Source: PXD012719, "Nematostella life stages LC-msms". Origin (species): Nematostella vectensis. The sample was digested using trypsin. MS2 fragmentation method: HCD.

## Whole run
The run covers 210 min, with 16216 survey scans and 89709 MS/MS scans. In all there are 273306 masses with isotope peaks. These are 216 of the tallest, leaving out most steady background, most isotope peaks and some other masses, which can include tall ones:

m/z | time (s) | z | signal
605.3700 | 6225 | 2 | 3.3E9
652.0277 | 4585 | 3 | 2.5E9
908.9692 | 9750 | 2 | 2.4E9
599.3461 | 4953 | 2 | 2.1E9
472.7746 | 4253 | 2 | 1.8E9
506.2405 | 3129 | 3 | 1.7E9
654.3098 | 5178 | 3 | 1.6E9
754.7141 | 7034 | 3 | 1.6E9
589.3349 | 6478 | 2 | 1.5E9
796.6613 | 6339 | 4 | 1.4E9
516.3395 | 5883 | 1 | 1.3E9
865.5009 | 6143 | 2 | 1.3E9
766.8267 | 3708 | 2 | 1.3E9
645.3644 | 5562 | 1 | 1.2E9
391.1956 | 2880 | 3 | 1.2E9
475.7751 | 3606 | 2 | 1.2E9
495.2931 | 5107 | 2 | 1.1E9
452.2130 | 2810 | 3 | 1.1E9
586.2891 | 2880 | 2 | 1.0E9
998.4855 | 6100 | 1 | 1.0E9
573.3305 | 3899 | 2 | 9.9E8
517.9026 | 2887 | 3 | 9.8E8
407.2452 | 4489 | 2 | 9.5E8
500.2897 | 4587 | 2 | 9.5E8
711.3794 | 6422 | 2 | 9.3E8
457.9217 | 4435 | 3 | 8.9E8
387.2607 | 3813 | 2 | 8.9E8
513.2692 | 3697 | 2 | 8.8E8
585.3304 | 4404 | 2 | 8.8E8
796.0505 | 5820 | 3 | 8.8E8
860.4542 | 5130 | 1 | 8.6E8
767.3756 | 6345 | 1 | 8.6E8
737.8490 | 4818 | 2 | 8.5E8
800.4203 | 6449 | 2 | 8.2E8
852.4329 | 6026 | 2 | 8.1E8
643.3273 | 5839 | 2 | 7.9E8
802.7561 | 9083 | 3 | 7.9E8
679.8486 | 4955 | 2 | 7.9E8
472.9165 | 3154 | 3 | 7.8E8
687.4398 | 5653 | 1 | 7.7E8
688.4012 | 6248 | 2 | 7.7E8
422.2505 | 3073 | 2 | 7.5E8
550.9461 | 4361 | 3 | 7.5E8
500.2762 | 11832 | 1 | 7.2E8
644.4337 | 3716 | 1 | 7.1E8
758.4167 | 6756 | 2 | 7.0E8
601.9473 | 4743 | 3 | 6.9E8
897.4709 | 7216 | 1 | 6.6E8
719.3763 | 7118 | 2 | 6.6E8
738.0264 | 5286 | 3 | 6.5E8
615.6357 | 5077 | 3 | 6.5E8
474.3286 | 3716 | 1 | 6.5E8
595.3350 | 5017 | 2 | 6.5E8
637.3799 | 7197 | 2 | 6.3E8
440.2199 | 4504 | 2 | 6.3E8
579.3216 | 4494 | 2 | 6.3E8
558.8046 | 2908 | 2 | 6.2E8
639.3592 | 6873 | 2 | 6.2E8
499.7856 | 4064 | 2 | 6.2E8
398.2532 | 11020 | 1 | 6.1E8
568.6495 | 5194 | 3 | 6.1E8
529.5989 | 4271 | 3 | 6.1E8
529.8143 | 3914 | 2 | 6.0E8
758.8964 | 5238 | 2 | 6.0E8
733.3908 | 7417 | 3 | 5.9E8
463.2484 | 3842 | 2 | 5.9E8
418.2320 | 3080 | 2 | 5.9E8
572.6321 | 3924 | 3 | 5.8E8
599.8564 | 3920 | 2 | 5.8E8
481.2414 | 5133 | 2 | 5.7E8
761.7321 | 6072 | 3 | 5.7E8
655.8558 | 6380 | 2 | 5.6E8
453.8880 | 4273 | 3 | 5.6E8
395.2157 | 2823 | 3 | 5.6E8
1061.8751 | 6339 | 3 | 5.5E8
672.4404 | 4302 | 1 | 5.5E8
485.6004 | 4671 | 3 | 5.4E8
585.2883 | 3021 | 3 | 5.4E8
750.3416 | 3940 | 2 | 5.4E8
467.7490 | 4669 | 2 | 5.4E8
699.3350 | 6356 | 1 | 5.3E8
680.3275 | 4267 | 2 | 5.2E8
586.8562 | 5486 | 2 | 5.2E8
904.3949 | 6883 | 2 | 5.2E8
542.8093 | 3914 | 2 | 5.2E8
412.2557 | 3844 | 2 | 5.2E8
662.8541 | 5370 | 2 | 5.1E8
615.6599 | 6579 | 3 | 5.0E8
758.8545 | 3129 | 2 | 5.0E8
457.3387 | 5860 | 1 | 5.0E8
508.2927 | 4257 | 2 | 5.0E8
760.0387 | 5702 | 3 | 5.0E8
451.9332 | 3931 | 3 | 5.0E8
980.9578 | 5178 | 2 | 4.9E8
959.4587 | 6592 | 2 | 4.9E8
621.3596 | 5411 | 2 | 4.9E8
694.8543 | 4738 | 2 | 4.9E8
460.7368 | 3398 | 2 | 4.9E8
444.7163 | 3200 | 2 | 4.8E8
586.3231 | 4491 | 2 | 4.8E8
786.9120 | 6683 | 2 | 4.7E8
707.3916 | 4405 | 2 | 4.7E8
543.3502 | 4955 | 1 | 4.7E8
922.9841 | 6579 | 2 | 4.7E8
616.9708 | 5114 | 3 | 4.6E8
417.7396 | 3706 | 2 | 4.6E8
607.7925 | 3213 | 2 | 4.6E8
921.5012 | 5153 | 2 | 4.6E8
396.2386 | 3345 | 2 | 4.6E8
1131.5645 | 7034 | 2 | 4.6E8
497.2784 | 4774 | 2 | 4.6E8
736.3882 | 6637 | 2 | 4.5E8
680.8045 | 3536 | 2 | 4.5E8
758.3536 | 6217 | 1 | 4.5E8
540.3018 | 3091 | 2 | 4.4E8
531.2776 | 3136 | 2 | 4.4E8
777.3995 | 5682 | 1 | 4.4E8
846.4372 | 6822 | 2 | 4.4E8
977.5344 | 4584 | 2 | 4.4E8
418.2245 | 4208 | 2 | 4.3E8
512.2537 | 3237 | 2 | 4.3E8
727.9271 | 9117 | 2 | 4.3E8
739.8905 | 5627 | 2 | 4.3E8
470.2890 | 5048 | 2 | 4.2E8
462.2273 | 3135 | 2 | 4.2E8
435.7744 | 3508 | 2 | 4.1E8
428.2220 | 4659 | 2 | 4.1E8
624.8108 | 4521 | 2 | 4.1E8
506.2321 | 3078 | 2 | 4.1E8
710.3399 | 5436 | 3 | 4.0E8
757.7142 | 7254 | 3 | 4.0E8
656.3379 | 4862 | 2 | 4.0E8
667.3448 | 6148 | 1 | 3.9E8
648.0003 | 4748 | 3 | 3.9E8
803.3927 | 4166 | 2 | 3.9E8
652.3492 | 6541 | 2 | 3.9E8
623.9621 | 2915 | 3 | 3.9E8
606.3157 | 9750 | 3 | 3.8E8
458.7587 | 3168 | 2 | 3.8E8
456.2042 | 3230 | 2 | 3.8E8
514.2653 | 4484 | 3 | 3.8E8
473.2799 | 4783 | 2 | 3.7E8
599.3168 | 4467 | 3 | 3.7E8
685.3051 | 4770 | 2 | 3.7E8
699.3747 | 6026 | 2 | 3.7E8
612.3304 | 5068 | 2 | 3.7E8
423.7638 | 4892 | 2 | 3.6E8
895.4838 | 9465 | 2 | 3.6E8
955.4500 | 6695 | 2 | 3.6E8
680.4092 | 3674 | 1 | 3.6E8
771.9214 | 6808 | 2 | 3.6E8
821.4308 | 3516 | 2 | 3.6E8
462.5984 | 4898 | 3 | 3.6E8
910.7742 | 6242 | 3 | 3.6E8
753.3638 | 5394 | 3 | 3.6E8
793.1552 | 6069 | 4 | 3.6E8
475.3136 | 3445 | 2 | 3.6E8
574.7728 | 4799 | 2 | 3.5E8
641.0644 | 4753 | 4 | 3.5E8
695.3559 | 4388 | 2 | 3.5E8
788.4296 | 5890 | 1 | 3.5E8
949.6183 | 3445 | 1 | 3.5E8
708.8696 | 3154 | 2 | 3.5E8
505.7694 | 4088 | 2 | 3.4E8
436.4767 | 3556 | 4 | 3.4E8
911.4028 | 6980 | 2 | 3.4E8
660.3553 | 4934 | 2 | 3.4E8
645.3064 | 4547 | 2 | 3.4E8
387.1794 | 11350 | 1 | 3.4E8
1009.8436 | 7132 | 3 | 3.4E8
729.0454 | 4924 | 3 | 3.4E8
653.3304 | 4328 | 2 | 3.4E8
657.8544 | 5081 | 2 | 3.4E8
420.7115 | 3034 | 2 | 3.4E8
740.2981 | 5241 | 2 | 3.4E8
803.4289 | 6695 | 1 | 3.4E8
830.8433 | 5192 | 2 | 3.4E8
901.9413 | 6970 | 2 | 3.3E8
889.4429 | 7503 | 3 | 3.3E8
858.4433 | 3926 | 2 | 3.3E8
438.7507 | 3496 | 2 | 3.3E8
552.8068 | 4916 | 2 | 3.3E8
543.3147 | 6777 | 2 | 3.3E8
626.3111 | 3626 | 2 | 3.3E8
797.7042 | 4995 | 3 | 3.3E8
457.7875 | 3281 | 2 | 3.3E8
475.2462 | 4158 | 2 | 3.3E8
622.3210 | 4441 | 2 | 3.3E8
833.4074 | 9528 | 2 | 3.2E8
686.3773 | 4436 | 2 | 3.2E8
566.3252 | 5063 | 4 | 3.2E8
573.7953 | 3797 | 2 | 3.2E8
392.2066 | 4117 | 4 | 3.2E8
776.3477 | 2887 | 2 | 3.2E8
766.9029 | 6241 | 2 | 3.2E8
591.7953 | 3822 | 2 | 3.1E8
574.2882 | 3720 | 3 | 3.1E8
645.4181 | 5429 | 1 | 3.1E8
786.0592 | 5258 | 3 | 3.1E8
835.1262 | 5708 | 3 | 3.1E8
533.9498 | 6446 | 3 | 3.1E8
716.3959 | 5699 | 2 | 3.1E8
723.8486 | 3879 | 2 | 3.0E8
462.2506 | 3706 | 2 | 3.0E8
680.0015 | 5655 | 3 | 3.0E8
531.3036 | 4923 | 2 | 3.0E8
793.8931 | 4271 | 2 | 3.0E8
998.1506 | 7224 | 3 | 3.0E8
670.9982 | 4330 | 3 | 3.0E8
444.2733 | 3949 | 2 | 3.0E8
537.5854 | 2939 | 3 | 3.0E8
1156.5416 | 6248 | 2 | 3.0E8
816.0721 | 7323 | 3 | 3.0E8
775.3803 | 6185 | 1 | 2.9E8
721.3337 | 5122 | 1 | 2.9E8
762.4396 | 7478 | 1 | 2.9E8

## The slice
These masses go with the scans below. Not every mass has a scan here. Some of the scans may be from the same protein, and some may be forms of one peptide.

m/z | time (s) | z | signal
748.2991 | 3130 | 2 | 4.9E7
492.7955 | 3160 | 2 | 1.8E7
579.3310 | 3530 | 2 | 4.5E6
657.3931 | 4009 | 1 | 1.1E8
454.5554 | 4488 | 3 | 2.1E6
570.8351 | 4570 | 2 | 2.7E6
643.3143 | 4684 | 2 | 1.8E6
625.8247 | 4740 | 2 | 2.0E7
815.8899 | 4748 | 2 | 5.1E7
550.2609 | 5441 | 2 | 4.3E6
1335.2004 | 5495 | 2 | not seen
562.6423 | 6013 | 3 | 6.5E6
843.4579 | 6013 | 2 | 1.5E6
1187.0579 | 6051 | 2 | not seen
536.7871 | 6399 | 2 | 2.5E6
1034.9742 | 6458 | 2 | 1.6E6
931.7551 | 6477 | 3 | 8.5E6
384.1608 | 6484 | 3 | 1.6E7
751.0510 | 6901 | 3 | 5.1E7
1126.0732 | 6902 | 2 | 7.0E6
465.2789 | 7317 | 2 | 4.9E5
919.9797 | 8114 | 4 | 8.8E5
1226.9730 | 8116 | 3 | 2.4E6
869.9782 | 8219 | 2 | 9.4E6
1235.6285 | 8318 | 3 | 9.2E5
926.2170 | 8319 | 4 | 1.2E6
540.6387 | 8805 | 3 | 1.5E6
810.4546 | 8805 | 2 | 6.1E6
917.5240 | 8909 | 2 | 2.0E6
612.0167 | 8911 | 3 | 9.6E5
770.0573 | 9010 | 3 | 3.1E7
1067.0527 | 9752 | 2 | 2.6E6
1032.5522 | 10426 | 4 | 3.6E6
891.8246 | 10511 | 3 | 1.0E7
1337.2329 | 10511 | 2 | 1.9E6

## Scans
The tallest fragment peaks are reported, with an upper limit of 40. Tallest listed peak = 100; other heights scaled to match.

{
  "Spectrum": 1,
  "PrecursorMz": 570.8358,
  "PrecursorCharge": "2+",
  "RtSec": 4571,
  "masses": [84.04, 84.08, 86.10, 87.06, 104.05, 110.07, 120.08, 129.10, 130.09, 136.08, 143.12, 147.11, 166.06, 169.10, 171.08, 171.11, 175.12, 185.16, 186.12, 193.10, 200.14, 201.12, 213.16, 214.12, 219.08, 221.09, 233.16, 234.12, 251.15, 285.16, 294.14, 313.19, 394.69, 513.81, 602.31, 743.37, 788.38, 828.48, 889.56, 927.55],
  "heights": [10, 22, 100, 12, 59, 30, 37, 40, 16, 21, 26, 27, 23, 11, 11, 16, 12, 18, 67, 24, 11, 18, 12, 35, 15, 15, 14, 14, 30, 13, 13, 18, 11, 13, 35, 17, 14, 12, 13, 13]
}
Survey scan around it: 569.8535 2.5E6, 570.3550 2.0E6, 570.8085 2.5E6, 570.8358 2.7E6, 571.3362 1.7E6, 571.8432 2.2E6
Peptide call: NVVLIPVDGSK
P(correct): 0.99
Peak assignments: 84.08: Imm-K-17, 86.10: Imm-L/I, 87.06: a1, 129.10: y1-18, 130.09: y1-17, 147.11: y1, 186.12: a2, 214.12: b2, 313.19: b3, 513.81: y10^2, 602.31: y6, 828.48: y8, 927.55: y9

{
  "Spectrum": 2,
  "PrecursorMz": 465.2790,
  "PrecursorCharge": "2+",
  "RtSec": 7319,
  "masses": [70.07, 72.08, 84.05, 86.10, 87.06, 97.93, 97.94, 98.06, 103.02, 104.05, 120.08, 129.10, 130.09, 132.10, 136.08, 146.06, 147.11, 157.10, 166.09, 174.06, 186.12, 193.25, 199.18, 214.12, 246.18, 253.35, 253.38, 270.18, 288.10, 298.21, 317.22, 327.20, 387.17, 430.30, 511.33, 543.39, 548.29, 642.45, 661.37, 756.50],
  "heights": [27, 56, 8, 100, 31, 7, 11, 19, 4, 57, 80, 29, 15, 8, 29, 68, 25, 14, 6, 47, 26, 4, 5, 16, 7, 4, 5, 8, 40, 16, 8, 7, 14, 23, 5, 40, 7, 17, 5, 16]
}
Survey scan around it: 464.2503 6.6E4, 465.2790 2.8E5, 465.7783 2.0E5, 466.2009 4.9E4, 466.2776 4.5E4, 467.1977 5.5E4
Peptide call: [Acetyl]-MNVILAVK
P(correct): 0.99
Peak assignments: 72.08: Imm-V, 86.10: Imm-L/I, 87.06: Imm-N, 104.05: Imm-M, 129.10: y1-18, 130.09: y1-17, 146.06: a1, 147.11: y1, 174.06: b1, 186.12: NV-28 internal, 214.12: NV internal, 246.18: y2, 288.10: b2, 298.21: ILA internal, 317.22: y3, 327.20: NVI internal, 387.17: b3, 430.30: y4, 543.39: y5, 642.45: y6, 756.50: y7

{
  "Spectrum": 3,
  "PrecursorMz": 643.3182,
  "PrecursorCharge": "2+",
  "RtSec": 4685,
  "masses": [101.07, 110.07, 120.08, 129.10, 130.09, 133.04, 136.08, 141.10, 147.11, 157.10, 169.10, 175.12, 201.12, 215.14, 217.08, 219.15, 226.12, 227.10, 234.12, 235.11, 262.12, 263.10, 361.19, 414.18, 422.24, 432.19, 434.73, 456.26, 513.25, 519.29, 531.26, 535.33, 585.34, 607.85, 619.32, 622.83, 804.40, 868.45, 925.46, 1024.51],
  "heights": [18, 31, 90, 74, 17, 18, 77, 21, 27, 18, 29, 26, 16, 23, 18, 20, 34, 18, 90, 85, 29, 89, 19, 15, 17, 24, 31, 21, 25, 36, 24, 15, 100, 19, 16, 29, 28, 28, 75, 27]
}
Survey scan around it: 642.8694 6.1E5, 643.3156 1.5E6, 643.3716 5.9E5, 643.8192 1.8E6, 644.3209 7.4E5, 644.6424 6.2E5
Peptide call: NFVENYPQFK
P(correct): 0.90
Peak assignments: 101.07: Imm-Q, 120.08: Imm-F, 129.10: y1-18, 130.09: y1-17, 136.08: Imm-Y, 147.11: y1, 234.12: a2, 262.12: b2, 361.19: b3, 422.24: y3, 519.29: y4, 1024.51: y8

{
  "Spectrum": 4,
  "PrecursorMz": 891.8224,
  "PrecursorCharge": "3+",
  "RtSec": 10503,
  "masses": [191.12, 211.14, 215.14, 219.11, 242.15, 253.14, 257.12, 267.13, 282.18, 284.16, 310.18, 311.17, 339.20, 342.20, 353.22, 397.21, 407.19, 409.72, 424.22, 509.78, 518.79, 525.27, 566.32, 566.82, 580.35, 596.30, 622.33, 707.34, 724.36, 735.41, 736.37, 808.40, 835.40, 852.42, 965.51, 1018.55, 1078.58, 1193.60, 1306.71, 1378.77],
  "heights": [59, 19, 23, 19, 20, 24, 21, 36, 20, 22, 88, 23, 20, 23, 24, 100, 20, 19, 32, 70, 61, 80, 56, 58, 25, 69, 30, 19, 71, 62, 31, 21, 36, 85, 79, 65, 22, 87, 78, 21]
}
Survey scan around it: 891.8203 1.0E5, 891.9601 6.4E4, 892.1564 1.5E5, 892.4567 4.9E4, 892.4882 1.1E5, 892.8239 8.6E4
Peptide call: AFPLADPQLTVTILDLIQQATNYK
P(correct): 0.90
Peak assignments: 191.12: a2, 211.14: PL internal, 215.14: LT internal, 219.11: b2, 242.15: QL internal, 257.12: QQ internal, 310.18: y2, 339.20: PQL internal, 342.20: ILD internal, 397.21: PLAD internal, 407.19: y3-17, 424.22: y3, 525.27: y4, 596.30: y5, 707.34: y6-17, 724.36: y6, 835.40: y7-17, 852.42: y7, 965.51: y8, 1078.58: y9, 1193.60: y10, 1306.71: y11

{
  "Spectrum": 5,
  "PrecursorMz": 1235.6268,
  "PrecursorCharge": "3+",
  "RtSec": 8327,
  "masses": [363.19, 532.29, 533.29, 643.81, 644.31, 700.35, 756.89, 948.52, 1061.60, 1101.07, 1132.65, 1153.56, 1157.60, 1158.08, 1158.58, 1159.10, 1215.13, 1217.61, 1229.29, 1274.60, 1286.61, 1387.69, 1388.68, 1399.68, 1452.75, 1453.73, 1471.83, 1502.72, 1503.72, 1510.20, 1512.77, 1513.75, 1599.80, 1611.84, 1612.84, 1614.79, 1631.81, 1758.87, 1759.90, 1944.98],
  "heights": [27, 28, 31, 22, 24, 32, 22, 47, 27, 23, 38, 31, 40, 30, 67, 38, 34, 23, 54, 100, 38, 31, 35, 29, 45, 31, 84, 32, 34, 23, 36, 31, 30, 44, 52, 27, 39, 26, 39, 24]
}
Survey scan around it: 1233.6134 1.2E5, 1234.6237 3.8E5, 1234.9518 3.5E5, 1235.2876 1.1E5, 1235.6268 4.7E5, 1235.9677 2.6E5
Peptide call: MLNEDELRDAVLLVFAN[Deamidated]KQDLPNAMNAAEITDK at M+2
P(correct): 0.70
Other possibilities: MLNEDELRDAVLLVFANKQDLPNAMNAAEITDK at M+3 (confidence 0.15)
Peak assignments (first sequence): 363.19: y3, 643.81: b11^2, 644.31: b11^2 13C, 700.35: b12^2, 756.89: b13^2, 1101.07: b19^2, 1158.58: b20^2, 1215.13: b21^2, 1274.60: y12, 1286.61: b11, 1387.69: y13, 1399.68: b12, 1502.72: y14, 1503.72: y14 13C, 1512.77: b13, 1599.80: y29-17^2, 1611.84: b14, 1612.84: b14 13C, 1758.87: y16, 1944.98: b17

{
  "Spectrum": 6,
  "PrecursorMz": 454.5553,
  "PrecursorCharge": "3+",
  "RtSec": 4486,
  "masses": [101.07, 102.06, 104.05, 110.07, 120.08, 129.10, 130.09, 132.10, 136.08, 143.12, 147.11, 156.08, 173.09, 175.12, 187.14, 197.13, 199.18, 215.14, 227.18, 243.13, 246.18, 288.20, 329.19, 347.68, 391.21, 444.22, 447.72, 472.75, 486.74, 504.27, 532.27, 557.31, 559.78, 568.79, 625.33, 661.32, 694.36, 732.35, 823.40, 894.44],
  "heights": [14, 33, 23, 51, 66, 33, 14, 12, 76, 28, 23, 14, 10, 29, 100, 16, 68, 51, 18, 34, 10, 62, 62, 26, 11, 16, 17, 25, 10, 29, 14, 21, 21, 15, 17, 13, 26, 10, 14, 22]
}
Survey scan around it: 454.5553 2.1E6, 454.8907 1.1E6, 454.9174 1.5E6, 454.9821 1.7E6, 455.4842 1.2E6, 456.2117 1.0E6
Peptide call: TLMDDFQQHVK
P(correct): 0.90
Peak assignments: 101.07: Imm-Q, 104.05: Imm-M, 110.07: Imm-H, 120.08: Imm-F, 129.10: y1-18, 130.09: y1-17, 147.11: y1, 187.14: a2, 197.13: b2-18, 215.14: b2, 246.18: y2

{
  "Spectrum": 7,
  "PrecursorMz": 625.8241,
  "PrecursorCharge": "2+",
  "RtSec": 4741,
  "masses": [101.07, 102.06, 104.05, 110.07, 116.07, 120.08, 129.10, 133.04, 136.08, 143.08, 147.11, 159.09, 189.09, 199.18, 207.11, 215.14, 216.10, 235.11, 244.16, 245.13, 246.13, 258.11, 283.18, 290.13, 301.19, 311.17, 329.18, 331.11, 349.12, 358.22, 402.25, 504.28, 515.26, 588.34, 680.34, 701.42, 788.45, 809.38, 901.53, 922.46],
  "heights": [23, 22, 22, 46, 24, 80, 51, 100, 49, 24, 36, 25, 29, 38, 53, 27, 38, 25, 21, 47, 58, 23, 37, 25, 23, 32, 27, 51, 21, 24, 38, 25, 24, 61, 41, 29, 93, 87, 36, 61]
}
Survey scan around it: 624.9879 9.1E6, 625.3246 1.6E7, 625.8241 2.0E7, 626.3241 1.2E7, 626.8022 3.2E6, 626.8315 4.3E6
Peptide call: STC[Carbamidomethyl]LSLGGDLVK at M+1
P(correct): 0.90
Peak assignments: 129.10: y1-18, 133.04: Imm-C(cam), 147.11: y1, 189.09: b2, 331.11: b3-18, 349.12: b3, 588.34: y6, 701.42: y7, 788.45: y8, 901.53: y9

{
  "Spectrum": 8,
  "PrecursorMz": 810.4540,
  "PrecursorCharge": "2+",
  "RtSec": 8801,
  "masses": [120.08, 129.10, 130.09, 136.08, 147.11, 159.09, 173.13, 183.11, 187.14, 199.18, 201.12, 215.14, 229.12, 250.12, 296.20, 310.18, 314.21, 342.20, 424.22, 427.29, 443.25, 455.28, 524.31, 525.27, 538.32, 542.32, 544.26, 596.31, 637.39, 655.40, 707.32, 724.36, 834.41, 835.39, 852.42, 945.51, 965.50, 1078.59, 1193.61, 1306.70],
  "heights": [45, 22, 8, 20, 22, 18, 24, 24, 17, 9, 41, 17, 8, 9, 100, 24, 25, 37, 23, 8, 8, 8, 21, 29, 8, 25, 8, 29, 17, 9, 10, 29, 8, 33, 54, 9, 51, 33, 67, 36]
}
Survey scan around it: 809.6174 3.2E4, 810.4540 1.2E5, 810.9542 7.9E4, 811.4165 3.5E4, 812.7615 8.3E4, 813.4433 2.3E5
Against scan 4, the neutral mass is about 1053.55 Da lighter. The peaks in common include that scan's y4, y5, y6, y7, y8, y9, y10 and y11.
Peptide call: VTILDLIQQATNYK
P(correct): 0.99
Peak assignments: 129.10: y1-18, 130.09: y1-17, 136.08: Imm-Y, 147.11: y1, 173.13: a2, 183.11: b2-18, 187.14: TI-28 internal, 201.12: b2, 215.14: TI internal, 229.12: LD internal, 296.20: b3-18, 310.18: y2, 314.21: b3, 342.20: ILD internal, 424.22: y3, 427.29: b4, 443.25: TILD internal, 455.28: ILDL internal, 524.31: b5-18, 525.27: y4, 542.32: b5, 596.31: y5, 637.39: b6-18, 655.40: b6, 724.36: y6, 834.41: y7-18, 835.39: y7-17, 852.42: y7, 965.50: y8, 1078.59: y9, 1193.61: y10, 1306.70: y11

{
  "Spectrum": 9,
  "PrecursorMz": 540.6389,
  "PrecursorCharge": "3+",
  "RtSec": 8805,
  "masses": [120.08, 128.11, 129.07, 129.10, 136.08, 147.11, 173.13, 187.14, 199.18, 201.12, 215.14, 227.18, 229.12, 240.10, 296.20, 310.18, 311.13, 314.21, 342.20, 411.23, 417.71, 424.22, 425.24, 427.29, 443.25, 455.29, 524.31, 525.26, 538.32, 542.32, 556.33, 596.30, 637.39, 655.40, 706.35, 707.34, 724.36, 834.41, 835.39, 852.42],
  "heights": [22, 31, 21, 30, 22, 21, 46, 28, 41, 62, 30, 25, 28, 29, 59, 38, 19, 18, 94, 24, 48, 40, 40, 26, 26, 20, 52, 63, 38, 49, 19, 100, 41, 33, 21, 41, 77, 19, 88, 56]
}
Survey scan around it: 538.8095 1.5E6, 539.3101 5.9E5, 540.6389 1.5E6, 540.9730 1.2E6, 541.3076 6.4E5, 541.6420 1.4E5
Same neutral mass as scan 8, in a different charge state and at about the same time. Shared peaks include that scan's b6, y1, y2, y3, y4, y5, y6 and y7.
Peptide call: VTILDLIQQATNYK
P(correct): 0.99
Peak assignments: 129.10: y1-18, 136.08: Imm-Y, 147.11: y1, 173.13: a2, 187.14: TI-28 internal, 199.18: IL-28 internal, 201.12: b2, 215.14: TI internal, 227.18: IL internal, 229.12: LD internal, 296.20: b3-18, 310.18: y2, 314.21: b3, 342.20: ILD internal, 417.71: y7-18^2, 424.22: y3, 427.29: b4, 443.25: TILD internal, 455.29: ILDL internal, 524.31: b5-18, 525.26: y4, 542.32: b5, 596.30: y5, 637.39: b6-18, 655.40: b6, 706.35: y6-18, 707.34: y6-17, 724.36: y6, 834.41: y7-18, 835.39: y7-17, 852.42: y7

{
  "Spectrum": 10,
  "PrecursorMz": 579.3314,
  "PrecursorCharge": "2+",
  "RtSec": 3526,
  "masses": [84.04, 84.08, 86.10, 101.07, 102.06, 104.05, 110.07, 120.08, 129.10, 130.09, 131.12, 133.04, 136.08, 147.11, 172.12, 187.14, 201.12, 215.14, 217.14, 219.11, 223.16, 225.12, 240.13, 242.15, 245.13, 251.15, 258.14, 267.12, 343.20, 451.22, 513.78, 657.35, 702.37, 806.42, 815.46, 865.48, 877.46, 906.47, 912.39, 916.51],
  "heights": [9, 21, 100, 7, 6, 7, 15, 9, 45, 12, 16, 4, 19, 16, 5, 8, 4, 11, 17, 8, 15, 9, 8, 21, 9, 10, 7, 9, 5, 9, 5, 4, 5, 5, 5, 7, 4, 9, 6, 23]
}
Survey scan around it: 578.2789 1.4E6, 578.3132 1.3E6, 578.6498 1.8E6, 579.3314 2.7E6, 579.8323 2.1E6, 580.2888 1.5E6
Peptide call: IQTLQNAIEK
P(correct): 0.80
Peak assignments: 84.04: Imm-E-18, 84.08: Imm-K-17, 86.10: Imm-L/I, 101.07: Imm-Q, 102.06: Imm-E, 129.10: y1-18, 130.09: y1-17, 147.11: y1, 187.14: TL-28 internal, 215.14: TL internal, 225.12: b2-17, 242.15: b2, 258.14: y2-18, 343.20: b3, 513.78: y9-18^2, 702.37: y6, 815.46: y7, 865.48: b8-17, 916.51: y8

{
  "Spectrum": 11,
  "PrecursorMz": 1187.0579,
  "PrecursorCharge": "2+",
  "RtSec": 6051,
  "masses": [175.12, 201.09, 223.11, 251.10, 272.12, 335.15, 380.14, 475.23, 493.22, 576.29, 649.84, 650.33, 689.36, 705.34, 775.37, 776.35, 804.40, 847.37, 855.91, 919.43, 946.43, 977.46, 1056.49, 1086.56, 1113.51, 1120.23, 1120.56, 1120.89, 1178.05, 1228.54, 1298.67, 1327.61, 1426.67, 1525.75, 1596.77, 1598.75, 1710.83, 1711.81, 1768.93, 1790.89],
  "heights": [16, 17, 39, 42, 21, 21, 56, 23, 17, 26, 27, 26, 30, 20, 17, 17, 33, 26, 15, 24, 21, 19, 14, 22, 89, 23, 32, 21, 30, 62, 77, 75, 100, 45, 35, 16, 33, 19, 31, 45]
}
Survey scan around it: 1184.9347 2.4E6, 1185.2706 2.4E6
Peptide call: not identified

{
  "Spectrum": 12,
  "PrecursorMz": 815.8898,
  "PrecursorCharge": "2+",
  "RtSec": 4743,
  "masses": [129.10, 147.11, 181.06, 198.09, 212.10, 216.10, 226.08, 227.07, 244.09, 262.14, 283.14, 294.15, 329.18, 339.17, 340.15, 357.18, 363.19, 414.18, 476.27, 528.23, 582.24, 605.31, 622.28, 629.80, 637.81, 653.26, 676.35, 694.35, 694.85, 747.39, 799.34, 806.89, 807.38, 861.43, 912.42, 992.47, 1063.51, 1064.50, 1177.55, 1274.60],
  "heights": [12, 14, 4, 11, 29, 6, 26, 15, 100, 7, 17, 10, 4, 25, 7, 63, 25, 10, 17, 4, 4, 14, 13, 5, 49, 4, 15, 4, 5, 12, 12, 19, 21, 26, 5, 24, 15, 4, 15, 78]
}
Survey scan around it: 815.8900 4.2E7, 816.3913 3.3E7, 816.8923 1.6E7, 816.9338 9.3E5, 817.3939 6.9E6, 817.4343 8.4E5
Peptide call: QDLPNAMNAAEITDK
P(correct): 0.99
Peak assignments: 129.10: y1-18, 147.11: y1, 212.10: PN internal, 216.10: a2, 226.08: b2-18, 227.07: b2-17, 244.09: b2, 262.14: y2, 283.14: PNA internal, 329.18: a3, 339.17: b3-18, 340.15: b3-17, 357.18: b3, 363.19: y3, 414.18: PNAM internal, 476.27: y4, 528.23: PNAMN internal, 605.31: y5, 622.28: b6-17, 637.81: y12^2, 676.35: y6, 694.35: y13^2, 694.85: y13^2 13C, 747.39: y7, 806.89: p-18^2, 807.38: p-17^2, 861.43: y8, 992.47: y9, 1063.51: y10, 1177.55: y11, 1274.60: y12

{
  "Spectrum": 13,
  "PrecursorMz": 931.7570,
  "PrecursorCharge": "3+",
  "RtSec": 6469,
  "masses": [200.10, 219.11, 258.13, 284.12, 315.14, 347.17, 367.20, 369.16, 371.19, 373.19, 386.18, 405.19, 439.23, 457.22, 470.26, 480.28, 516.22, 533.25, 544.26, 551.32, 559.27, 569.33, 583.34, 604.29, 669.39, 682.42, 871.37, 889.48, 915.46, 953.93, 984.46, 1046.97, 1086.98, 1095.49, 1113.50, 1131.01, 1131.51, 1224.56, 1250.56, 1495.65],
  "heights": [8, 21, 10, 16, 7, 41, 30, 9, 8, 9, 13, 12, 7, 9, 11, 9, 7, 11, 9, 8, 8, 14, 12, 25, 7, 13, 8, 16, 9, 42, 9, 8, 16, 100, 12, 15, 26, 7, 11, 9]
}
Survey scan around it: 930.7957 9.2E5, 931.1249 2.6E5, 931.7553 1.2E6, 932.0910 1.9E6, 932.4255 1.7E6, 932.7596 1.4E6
Peptide call: FAQWAPGEPSNLNMHELC[Carbamidomethyl]C[Carbamidomethyl]AIGYK
P(correct): 0.99
Peak assignments: 200.10: AQ internal, 219.11: b2, 284.12: PGE internal, 315.14: QW internal, 347.17: b3, 367.20: y3, 386.18: AQW internal, 457.22: AQWA internal, 480.28: y4, 516.22: b4-17, 533.25: b4, 551.32: y5, 604.29: b5, 871.37: y7, 953.93: y16^2, 984.46: b9, 1046.97: y18^2, 1086.98: y19-17^2, 1095.49: y19^2, 1113.50: y9, 1131.01: y20^2, 1131.51: y20^2 13C, 1250.56: y10, 1495.65: y12

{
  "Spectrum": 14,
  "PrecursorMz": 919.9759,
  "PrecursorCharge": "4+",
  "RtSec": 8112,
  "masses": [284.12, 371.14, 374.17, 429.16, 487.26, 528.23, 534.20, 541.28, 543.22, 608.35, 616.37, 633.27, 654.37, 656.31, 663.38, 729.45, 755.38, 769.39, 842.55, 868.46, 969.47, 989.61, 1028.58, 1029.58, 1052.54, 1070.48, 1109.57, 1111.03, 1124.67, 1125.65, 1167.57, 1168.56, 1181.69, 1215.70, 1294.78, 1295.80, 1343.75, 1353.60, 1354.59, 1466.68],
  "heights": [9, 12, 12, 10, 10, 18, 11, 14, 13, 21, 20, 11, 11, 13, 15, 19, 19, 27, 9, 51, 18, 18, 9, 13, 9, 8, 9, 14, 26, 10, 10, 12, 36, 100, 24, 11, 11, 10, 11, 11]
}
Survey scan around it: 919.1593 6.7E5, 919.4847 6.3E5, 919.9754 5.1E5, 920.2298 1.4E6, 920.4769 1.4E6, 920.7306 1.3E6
Peptide call: IPLC[Carbamidomethyl]AVDVPSGWDVEKGNPEGIQPEFLISLTAPK
P(correct): 0.90
Peak assignments: 284.12: PEG internal, 374.17: PEF internal, 487.26: PEFL internal, 541.28: PLC[Carbamidomethyl]AV internal, 543.22: PSGWD internal, 608.35: y11^2, 616.37: y6, 654.37: b6, 656.31: PLC[Carbamidomethyl]AVD internal, 663.38: y12-18^2, 729.45: y7, 769.39: b7, 842.55: y8, 868.46: b8, 969.47: b18^2, 989.61: y9, 1052.54: b10, 1109.57: b11, 1111.03: b21^2, 1167.57: b22^2, 1215.70: y11, 1343.75: y12

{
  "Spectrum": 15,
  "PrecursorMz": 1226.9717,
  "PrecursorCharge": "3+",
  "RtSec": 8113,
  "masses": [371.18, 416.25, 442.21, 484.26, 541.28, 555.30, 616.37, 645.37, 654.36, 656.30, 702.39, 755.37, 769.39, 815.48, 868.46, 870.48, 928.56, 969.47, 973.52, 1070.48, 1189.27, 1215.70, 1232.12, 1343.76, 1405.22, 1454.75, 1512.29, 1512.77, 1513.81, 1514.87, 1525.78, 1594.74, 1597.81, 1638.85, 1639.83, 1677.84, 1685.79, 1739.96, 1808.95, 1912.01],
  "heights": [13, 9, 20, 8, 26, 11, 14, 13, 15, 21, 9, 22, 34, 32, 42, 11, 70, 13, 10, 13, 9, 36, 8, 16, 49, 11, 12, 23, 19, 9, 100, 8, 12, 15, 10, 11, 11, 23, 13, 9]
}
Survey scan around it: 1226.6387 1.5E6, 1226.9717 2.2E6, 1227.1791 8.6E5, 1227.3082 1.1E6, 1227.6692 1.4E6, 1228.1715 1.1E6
Peptide call: IPLC[Carbamidomethyl]AVDVPSGWDVEKGNPEGIQPEFLISLTAPK at M+2
P(correct): 0.90
Peak assignments: 371.18: PLC[Carbamidomethyl] internal, 416.25: y4, 442.21: PLC[Carbamidomethyl]A internal, 484.26: b4, 541.28: PLC[Carbamidomethyl]AV internal, 555.30: b5, 616.37: y6, 654.36: b6, 656.30: PLC[Carbamidomethyl]AVD internal, 769.39: b7, 868.46: b8, 870.48: y16^2, 969.47: b18^2, 1215.70: y11, 1343.76: y12, 1405.22: y26^2, 1454.75: y27^2, 1739.96: y16

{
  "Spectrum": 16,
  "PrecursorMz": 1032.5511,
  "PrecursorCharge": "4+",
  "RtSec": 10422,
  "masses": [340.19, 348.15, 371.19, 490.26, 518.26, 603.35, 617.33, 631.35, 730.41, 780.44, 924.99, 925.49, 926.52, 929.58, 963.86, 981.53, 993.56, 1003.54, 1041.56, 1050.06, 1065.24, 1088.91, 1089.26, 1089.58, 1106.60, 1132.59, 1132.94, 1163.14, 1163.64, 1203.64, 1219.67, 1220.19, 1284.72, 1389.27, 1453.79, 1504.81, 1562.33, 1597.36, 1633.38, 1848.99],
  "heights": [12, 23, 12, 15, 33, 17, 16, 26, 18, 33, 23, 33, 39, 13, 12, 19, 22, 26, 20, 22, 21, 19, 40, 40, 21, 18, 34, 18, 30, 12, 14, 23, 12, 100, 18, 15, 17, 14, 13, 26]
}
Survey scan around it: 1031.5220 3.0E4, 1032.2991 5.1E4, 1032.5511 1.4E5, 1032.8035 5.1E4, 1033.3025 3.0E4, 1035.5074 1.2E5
Peptide call: GIAEFIVMAADTEPLEILLHLPLLC[Carbamidomethyl]EDKNVPYVFVR at M+2
P(correct): 0.90
Peak assignments: 340.19: EPL internal, 348.15: AEF internal, 371.19: b4, 490.26: a5, 518.26: b5, 603.35: a6, 631.35: b6, 730.41: b7, 780.44: y6, 924.99: y15^2, 925.49: y15^2 13C, 926.52: y23^3, 981.53: y16^2, 993.56: y8, 1003.54: b10, 1041.56: y26^3, 1050.06: y17^2, 1065.24: y27^3, 1088.91: y28^3, 1106.60: y18^2, 1132.59: y29^3, 1163.14: y19^2, 1163.64: y19^2 13C, 1219.67: y20^2, 1389.27: y23^2, 1453.79: y24^2, 1597.36: y27^2, 1848.99: y15

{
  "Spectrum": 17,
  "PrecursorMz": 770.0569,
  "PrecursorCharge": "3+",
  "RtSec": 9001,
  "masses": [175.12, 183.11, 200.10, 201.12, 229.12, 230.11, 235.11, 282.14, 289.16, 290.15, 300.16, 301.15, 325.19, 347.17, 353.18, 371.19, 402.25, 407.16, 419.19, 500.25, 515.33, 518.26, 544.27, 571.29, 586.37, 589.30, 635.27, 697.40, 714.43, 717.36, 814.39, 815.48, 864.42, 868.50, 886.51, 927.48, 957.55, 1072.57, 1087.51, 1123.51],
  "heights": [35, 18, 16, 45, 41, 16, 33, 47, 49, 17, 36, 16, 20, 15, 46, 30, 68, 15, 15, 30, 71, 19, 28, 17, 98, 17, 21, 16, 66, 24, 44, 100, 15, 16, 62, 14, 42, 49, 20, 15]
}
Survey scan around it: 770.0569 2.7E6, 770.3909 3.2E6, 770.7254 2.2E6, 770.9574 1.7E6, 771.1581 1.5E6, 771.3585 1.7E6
Peptide call: unassigned

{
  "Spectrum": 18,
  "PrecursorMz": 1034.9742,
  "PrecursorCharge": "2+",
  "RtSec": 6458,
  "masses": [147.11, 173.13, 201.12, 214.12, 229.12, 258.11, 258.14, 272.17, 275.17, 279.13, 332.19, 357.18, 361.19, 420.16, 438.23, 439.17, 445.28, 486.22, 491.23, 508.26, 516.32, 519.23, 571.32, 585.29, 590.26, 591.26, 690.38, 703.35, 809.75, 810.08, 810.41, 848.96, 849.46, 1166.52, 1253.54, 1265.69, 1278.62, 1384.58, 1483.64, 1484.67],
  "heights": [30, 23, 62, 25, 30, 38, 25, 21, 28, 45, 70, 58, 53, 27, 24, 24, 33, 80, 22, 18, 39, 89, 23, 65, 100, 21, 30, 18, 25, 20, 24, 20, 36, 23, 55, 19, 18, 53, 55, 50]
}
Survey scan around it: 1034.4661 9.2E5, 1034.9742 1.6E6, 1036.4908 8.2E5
Peptide call: DLQEVVMSAEHDEFYQK at M+1
P(correct): 0.99
Peak assignments: 147.11: y1, 201.12: a2, 229.12: b2, 258.14: y2-17, 275.17: y2, 357.18: b3, 438.23: y3, 486.22: b4, 585.29: b5, 1166.52: y9, 1253.54: y10, 1384.58: y11, 1483.64: b13

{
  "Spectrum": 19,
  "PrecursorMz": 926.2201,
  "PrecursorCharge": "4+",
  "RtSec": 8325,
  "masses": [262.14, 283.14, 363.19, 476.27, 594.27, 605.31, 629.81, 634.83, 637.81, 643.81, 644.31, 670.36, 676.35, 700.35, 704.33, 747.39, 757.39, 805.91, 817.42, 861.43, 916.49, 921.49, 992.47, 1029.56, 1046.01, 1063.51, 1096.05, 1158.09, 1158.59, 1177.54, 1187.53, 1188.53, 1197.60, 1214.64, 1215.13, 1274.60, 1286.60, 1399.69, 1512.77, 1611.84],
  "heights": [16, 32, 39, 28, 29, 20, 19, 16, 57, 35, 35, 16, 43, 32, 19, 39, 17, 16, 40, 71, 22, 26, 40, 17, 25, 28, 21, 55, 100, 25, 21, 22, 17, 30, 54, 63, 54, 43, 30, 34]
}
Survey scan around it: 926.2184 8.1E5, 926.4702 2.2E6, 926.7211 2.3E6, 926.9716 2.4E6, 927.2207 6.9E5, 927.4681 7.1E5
Compared with scan 12, this peptide measures about 2071.09 Da heavier. Shared peaks include that scan's y6, y7, y8, y9, y10, y11, y12 and y12^2.
Peptide call: MLNEDELRDAVLLVFANKQDLPNAMNAAEITDK
P(correct): 0.99
Peak assignments: 262.14: y2, 283.14: PNA internal, 363.19: y3, 476.27: y4, 594.27: b10^2, 605.31: y5, 637.81: y12^2, 643.81: b11^2, 644.31: b11^2 13C, 676.35: y6, 700.35: b12^2, 747.39: y7, 861.43: y8, 992.47: y9, 1046.01: y19^2, 1063.51: y10, 1158.09: b20^2, 1158.59: b20^2 13C, 1177.54: y11, 1187.53: b10, 1188.53: b10 13C, 1214.64: b21^2, 1215.13: b21^2 13C, 1274.60: y12, 1286.60: b11, 1399.69: b12, 1512.77: b13, 1611.84: b14

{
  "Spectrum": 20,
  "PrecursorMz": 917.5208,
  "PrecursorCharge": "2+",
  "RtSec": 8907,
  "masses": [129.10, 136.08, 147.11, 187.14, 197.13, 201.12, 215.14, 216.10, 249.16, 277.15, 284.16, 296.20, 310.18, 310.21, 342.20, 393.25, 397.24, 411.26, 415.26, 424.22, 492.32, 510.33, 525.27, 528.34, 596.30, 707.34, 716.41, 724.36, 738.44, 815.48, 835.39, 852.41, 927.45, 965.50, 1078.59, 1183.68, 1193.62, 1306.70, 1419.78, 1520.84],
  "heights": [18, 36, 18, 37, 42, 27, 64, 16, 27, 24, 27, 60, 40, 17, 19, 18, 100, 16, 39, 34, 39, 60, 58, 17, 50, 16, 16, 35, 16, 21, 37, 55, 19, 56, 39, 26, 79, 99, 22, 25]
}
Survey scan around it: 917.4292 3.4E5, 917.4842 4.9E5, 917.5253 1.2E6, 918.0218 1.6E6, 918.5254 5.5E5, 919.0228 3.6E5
Compared with scan 9, this peptide measures about 214.13 Da heavier. Recurring here: that scan's y1, y2, y3, y4, y5, y6 and y7. Shifted by that mass: scan 9's b2 to 415.26 (b4 here), b3 to 528.34 (b5 here).
Peptide call: LTVTILDLIQQATNYK
P(correct): 0.99
Peak assignments: 129.10: y1-18, 136.08: Imm-Y, 147.11: y1, 187.14: a2, 197.13: b2-18, 201.12: TV internal, 215.14: b2, 216.10: TN internal, 296.20: b3-18, 310.18: y2, 342.20: ILD internal, 397.24: b4-18, 415.26: b4, 424.22: y3, 510.33: b5-18, 525.27: y4, 528.34: b5, 596.30: y5, 707.34: y6-17, 724.36: y6, 738.44: b7-18, 835.39: y7-17, 852.41: y7, 965.50: y8, 1078.59: y9, 1193.62: y10, 1306.70: y11, 1419.78: y12, 1520.84: y13

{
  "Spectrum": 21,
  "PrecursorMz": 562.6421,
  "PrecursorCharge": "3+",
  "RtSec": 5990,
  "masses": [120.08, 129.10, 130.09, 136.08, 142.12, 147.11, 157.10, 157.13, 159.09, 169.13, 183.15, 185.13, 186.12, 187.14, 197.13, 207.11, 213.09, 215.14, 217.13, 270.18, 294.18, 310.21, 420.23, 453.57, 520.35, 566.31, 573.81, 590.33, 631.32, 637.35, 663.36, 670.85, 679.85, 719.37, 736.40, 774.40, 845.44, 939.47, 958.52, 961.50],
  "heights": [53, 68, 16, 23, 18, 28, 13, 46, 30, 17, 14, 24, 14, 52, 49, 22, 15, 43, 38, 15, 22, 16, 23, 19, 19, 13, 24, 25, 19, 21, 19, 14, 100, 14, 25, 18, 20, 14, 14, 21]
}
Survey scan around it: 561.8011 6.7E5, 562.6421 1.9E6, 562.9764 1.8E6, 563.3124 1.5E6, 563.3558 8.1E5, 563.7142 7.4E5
Peptide call: ITLPDGKEIEGLSWK
P(correct): 0.99
Peak assignments: 129.10: y1-18, 130.09: y1-17, 147.11: y1, 159.09: Imm-W, 186.12: GK internal, 187.14: a2, 197.13: b2-18, 213.09: PD internal, 215.14: b2, 310.21: b3-18, 420.23: y3, 453.57: y12^3, 573.81: y10^2, 590.33: y5, 631.32: y11^2, 670.85: y12-18^2, 679.85: y12^2, 719.37: y6, 736.40: y13^2, 961.50: y8

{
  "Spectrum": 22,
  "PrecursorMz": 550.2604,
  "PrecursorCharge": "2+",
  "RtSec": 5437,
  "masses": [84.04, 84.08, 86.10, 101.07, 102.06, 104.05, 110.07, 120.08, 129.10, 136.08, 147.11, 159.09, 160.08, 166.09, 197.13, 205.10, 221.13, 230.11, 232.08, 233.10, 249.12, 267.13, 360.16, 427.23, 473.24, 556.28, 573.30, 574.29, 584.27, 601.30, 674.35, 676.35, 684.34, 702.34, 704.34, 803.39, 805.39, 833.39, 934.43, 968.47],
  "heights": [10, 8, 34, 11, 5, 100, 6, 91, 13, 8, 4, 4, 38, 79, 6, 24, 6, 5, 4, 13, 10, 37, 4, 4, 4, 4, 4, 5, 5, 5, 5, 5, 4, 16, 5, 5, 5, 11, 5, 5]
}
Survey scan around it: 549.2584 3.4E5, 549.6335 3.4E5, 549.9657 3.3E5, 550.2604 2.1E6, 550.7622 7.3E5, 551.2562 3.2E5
Peptide call: none found

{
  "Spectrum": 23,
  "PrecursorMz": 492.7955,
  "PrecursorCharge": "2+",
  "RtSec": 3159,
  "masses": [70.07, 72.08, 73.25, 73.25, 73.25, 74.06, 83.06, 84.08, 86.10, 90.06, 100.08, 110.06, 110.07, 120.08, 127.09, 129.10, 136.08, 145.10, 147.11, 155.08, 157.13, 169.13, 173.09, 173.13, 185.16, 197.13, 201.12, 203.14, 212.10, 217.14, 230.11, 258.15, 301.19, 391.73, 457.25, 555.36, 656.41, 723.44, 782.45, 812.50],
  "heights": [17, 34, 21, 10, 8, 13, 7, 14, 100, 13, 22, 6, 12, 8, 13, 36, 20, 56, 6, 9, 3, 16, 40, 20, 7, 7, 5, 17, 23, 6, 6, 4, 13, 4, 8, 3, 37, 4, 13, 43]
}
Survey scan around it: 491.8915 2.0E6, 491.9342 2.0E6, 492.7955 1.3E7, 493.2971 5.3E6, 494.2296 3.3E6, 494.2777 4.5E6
Peptide call: ATGVTRPVIA
P(correct): 0.99
Peak assignments: 70.07: Imm-P, 72.08: Imm-V, 74.06: Imm-T, 86.10: Imm-L/I, 90.06: y1, 145.10: a2, 155.08: b2-18, 169.13: PV-28 internal, 173.09: b2, 173.13: VT-28 internal, 197.13: PV internal, 201.12: VT internal, 203.14: y2, 212.10: b3-18, 230.11: b3, 258.15: TGV internal, 391.73: b8^2, 555.36: y5, 656.41: y6, 782.45: b8, 812.50: y8

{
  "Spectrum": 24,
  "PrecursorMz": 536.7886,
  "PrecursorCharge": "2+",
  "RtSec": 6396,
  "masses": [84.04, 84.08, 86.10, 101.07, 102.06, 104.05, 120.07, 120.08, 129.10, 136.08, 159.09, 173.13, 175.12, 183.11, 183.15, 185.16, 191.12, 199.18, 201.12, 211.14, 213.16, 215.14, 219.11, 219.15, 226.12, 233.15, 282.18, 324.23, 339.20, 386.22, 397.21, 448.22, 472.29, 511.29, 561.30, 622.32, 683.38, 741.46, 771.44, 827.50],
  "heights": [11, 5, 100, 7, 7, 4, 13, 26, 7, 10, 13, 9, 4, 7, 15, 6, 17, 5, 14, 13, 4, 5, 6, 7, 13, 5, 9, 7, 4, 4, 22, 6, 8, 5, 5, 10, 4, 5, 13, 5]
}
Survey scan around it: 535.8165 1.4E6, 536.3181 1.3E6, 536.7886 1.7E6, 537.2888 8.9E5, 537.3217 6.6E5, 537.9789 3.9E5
Peptide call: AFPLADPQLT
P(correct): 0.50
Peak assignments: 84.04: Imm-Q-17, 86.10: Imm-L/I, 101.07: Imm-Q, 102.06: y1-18, 120.07: y1, 120.08: Imm-F, 183.15: PL-28 internal, 191.12: a2, 211.14: PL internal, 215.14: y2-18, 219.11: b2, 226.12: PQ internal, 233.15: y2, 282.18: PLA internal, 339.20: PQL internal, 397.21: PLAD internal, 622.32: PLADPQ internal

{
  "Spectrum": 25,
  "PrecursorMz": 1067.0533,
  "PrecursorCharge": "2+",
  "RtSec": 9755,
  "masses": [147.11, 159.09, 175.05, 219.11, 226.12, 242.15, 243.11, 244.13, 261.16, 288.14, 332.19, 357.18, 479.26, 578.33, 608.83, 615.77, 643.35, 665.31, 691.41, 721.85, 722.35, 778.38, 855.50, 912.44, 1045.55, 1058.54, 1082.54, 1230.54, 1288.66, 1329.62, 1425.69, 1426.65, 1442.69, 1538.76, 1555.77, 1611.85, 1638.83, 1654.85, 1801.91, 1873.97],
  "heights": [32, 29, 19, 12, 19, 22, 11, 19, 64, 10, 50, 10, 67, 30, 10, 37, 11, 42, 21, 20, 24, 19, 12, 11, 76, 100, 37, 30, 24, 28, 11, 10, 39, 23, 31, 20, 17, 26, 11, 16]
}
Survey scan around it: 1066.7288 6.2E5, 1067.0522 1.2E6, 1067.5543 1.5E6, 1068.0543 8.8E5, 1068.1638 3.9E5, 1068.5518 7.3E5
Peptide call: [Carbamyl]-MLNEDELRDAVLLVFANK
P(correct): 0.65
Peak assignments: 147.11: y1, 175.05: b1, 219.11: FA internal, 244.13: y2-17, 261.16: y2, 288.14: b2, 332.19: y3, 357.18: LNE internal, 479.26: y4, 578.33: y5, 615.77: b10^2, 665.31: b11^2, 691.41: y6, 721.85: b12^2, 722.35: b12^2 13C, 778.38: b13^2, 1058.54: p-17^2, 1230.54: b10, 1329.62: b11, 1442.69: b12, 1538.76: b13-17, 1555.77: b13, 1654.85: b14, 1801.91: b15

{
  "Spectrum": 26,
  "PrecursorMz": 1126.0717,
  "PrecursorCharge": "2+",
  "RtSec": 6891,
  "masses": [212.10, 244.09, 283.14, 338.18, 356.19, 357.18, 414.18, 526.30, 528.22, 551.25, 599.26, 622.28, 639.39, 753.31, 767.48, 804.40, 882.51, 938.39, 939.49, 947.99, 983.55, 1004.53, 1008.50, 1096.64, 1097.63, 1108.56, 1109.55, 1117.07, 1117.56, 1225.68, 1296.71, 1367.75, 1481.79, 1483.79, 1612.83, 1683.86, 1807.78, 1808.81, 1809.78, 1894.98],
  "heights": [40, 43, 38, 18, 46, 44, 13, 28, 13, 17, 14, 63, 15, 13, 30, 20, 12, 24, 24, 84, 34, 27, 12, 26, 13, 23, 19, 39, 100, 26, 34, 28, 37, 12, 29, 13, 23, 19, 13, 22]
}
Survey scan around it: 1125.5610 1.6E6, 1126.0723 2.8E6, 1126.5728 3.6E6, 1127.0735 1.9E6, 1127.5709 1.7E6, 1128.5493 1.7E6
Against scan 12, this peptide measures about 620.36 Da heavier. Shared peaks include that scan's b2 and b3. Shifted by that mass: scan 12's y1 to 767.48 (y7 here), y2 to 882.51 (y8 here), y3 to 983.55 (y9 here), y4 to 1096.64 (y10 here), y5 to 1225.68 (y11 here).
Peptide call: QDLPNAMNAAEITDKLGLHSL
P(correct): 0.99
Peak assignments: 212.10: PN internal, 244.09: b2, 283.14: PNA internal, 338.18: y3-18, 356.19: y3, 357.18: b3, 414.18: PNAM internal, 526.30: y5, 528.22: PNAMN internal, 551.25: b5-17, 599.26: PNAMNA internal, 622.28: b6-17, 639.39: y6, 753.31: b7-17, 767.48: y7, 882.51: y8, 938.39: b9-17, 939.49: b18-18^2, 947.99: y18^2, 983.55: y9, 1004.53: y19^2, 1008.50: b19-17^2, 1096.64: y10, 1117.07: p-18^2, 1117.56: p-17^2, 1225.68: y11, 1296.71: y12, 1367.75: y13, 1481.79: y14, 1612.83: y15, 1683.86: y16, 1894.98: y18

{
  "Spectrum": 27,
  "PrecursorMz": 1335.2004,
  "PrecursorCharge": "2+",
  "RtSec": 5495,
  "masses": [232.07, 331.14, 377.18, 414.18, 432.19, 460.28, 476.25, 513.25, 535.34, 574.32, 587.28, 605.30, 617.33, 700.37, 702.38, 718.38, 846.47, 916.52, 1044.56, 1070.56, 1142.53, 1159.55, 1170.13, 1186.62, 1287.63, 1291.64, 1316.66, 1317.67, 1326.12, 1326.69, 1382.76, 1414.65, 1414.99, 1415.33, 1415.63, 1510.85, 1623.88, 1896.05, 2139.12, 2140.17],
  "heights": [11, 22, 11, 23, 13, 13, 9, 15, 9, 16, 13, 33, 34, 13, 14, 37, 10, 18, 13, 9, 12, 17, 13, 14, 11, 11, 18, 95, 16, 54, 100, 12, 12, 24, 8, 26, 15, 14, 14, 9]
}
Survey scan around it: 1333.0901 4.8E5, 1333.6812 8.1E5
Peptide call: C[Carbamidomethyl]AVTVNEGSQLKPQIQTLQNAIEK
P(correct): 0.99
Peak assignments: 232.07: b2, 331.14: b3, 414.18: b4-18, 432.19: b4, 460.28: y4, 513.25: b5-18, 574.32: y5, 702.38: y6, 916.52: y8, 1044.56: y9, 1142.53: b11-17, 1159.55: b11, 1170.13: y21^2, 1287.63: b12, 1326.69: p-17^2, 1382.76: y12, 1510.85: y13, 1896.05: y17, 2139.12: y19

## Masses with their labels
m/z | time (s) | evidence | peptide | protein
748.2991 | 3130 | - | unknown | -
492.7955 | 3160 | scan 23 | ATGVTRPVIA | Ribosomal protein eL8/eL30/eS12/Gadd45 domain-containing protein (A7SHG4)
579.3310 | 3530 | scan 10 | IQTLQNAIEK (uncertain) | Ribosomal protein eL8/eL30/eS12/Gadd45 domain-containing protein (A7SHG4), if the peptide is right
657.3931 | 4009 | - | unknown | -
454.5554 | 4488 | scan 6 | TLMDDFQQHVK | Vacuolar protein sorting-associated protein 45 (A7S9U5)
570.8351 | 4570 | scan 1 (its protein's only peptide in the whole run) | NVVLIPVDGSK | UspA domain-containing protein (A7S1B3) (rests on one peptide)
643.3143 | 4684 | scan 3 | NFVENYPQFK | Vacuolar protein sorting-associated protein 45 (A7S9U5)
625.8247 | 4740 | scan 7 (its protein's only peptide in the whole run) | STC[Carbamidomethyl]LSLGGDLVK at M+1 | C-type lectin domain-containing protein (A7SYQ8) (rests on one peptide)
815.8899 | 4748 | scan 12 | QDLPNAMNAAEITDK | ADP-ribosylation factor (A7S214)
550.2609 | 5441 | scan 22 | unknown | -
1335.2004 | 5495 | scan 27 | C[Carbamidomethyl]AVTVNEGSQLKPQIQTLQNAIEK | Ribosomal protein eL8/eL30/eS12/Gadd45 domain-containing protein (A7SHG4)
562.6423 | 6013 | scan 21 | ITLPDGKEIEGLSWK | threonine--tRNA ligase (A7SYN7)
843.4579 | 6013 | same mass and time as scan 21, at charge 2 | ITLPDGKEIEGLSWK | threonine--tRNA ligase (A7SYN7)
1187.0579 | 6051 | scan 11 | unknown | -
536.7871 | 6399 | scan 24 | AFPLADPQLT (only a guess) | Ribosomal protein eL8/eL30/eS12/Gadd45 domain-containing protein (A7SHG4), if the peptide is right
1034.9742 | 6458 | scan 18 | DLQEVVMSAEHDEFYQK at M+1 | Vacuolar protein sorting-associated protein 45 (A7S9U5)
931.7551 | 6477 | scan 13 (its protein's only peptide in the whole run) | FAQWAPGEPSNLNMHELC[Carbamidomethyl]C[Carbamidomethyl]AIGYK | C-type lectin domain-containing protein (A7SYQ8) (rests on one peptide)
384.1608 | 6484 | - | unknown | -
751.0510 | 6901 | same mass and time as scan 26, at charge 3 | QDLPNAMNAAEITDKLGLHSL | ADP-ribosylation factor (A7S214)
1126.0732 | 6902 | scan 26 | QDLPNAMNAAEITDKLGLHSL | ADP-ribosylation factor (A7S214)
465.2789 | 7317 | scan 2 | [Acetyl]-MNVILAVK | Vacuolar protein sorting-associated protein 45 (A7S9U5)
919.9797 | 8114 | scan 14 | IPLC[Carbamidomethyl]AVDVPSGWDVEKGNPEGIQPEFLISLTAPK | v1g228490
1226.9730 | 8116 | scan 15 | IPLC[Carbamidomethyl]AVDVPSGWDVEKGNPEGIQPEFLISLTAPK at M+2 | v1g228490
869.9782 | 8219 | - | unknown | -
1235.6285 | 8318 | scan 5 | MLNEDELRDAVLLVFAN[Deamidated]KQDLPNAMNAAEITDK at M+2 (uncertain) | ADP-ribosylation factor (A7S214)
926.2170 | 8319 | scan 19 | MLNEDELRDAVLLVFANKQDLPNAMNAAEITDK | ADP-ribosylation factor (A7S214)
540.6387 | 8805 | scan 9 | VTILDLIQQATNYK | Ribosomal protein eL8/eL30/eS12/Gadd45 domain-containing protein (A7SHG4)
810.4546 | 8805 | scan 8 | VTILDLIQQATNYK | Ribosomal protein eL8/eL30/eS12/Gadd45 domain-containing protein (A7SHG4)
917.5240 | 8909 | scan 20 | LTVTILDLIQQATNYK | Ribosomal protein eL8/eL30/eS12/Gadd45 domain-containing protein (A7SHG4)
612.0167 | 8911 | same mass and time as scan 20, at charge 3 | LTVTILDLIQQATNYK | Ribosomal protein eL8/eL30/eS12/Gadd45 domain-containing protein (A7SHG4)
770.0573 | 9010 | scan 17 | unknown | -
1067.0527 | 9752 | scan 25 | [Carbamyl]-MLNEDELRDAVLLVFANK (uncertain) | ADP-ribosylation factor (A7S214), if the peptide is right
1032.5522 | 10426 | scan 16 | GIAEFIVMAADTEPLEILLHLPLLC[Carbamidomethyl]EDKNVPYVFVR at M+2 | Ribosomal protein eL8/eL30/eS12/Gadd45 domain-containing protein (A7SHG4)
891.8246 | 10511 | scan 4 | AFPLADPQLTVTILDLIQQATNYK | Ribosomal protein eL8/eL30/eS12/Gadd45 domain-containing protein (A7SHG4)
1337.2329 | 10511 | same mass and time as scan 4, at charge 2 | AFPLADPQLTVTILDLIQQATNYK | Ribosomal protein eL8/eL30/eS12/Gadd45 domain-containing protein (A7SHG4)

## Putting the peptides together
- Scans 2, 3, 6 and 18: 4 peptides of Vacuolar protein sorting-associated protein 45 (NEMVEDRAFT_v1g229729, A7S9U5). These scans cover residues 1-8, 258-274, 289-299 and 312-321 of its 568 residues.
- Scans 4, 8, 9, 16, 20, 23 and 27: 6 peptides of Ribosomal protein eL8/eL30/eS12/Gadd45 domain-containing protein (NEMVEDRAFT_v1g170685, A7SHG4). These scans cover residues 10-33, 49-84 and 92-125 of its 128 residues. Scans 10 and 24 may belong here too.
- Scans 5, 12, 19 and 26: 3 peptides of ADP-ribosylation factor (NEMVEDRAFT_v1g242285, A7S214). These scans cover residues 110-148 of its 181 residues. Scan 25 may belong here too.
- Scans 7 and 13: 2 peptides of C-type lectin domain-containing protein (NEMVEDRAFT_v1g138198, A7SYQ8). These scans cover residues 27-38 and 80-103 of its 127 residues.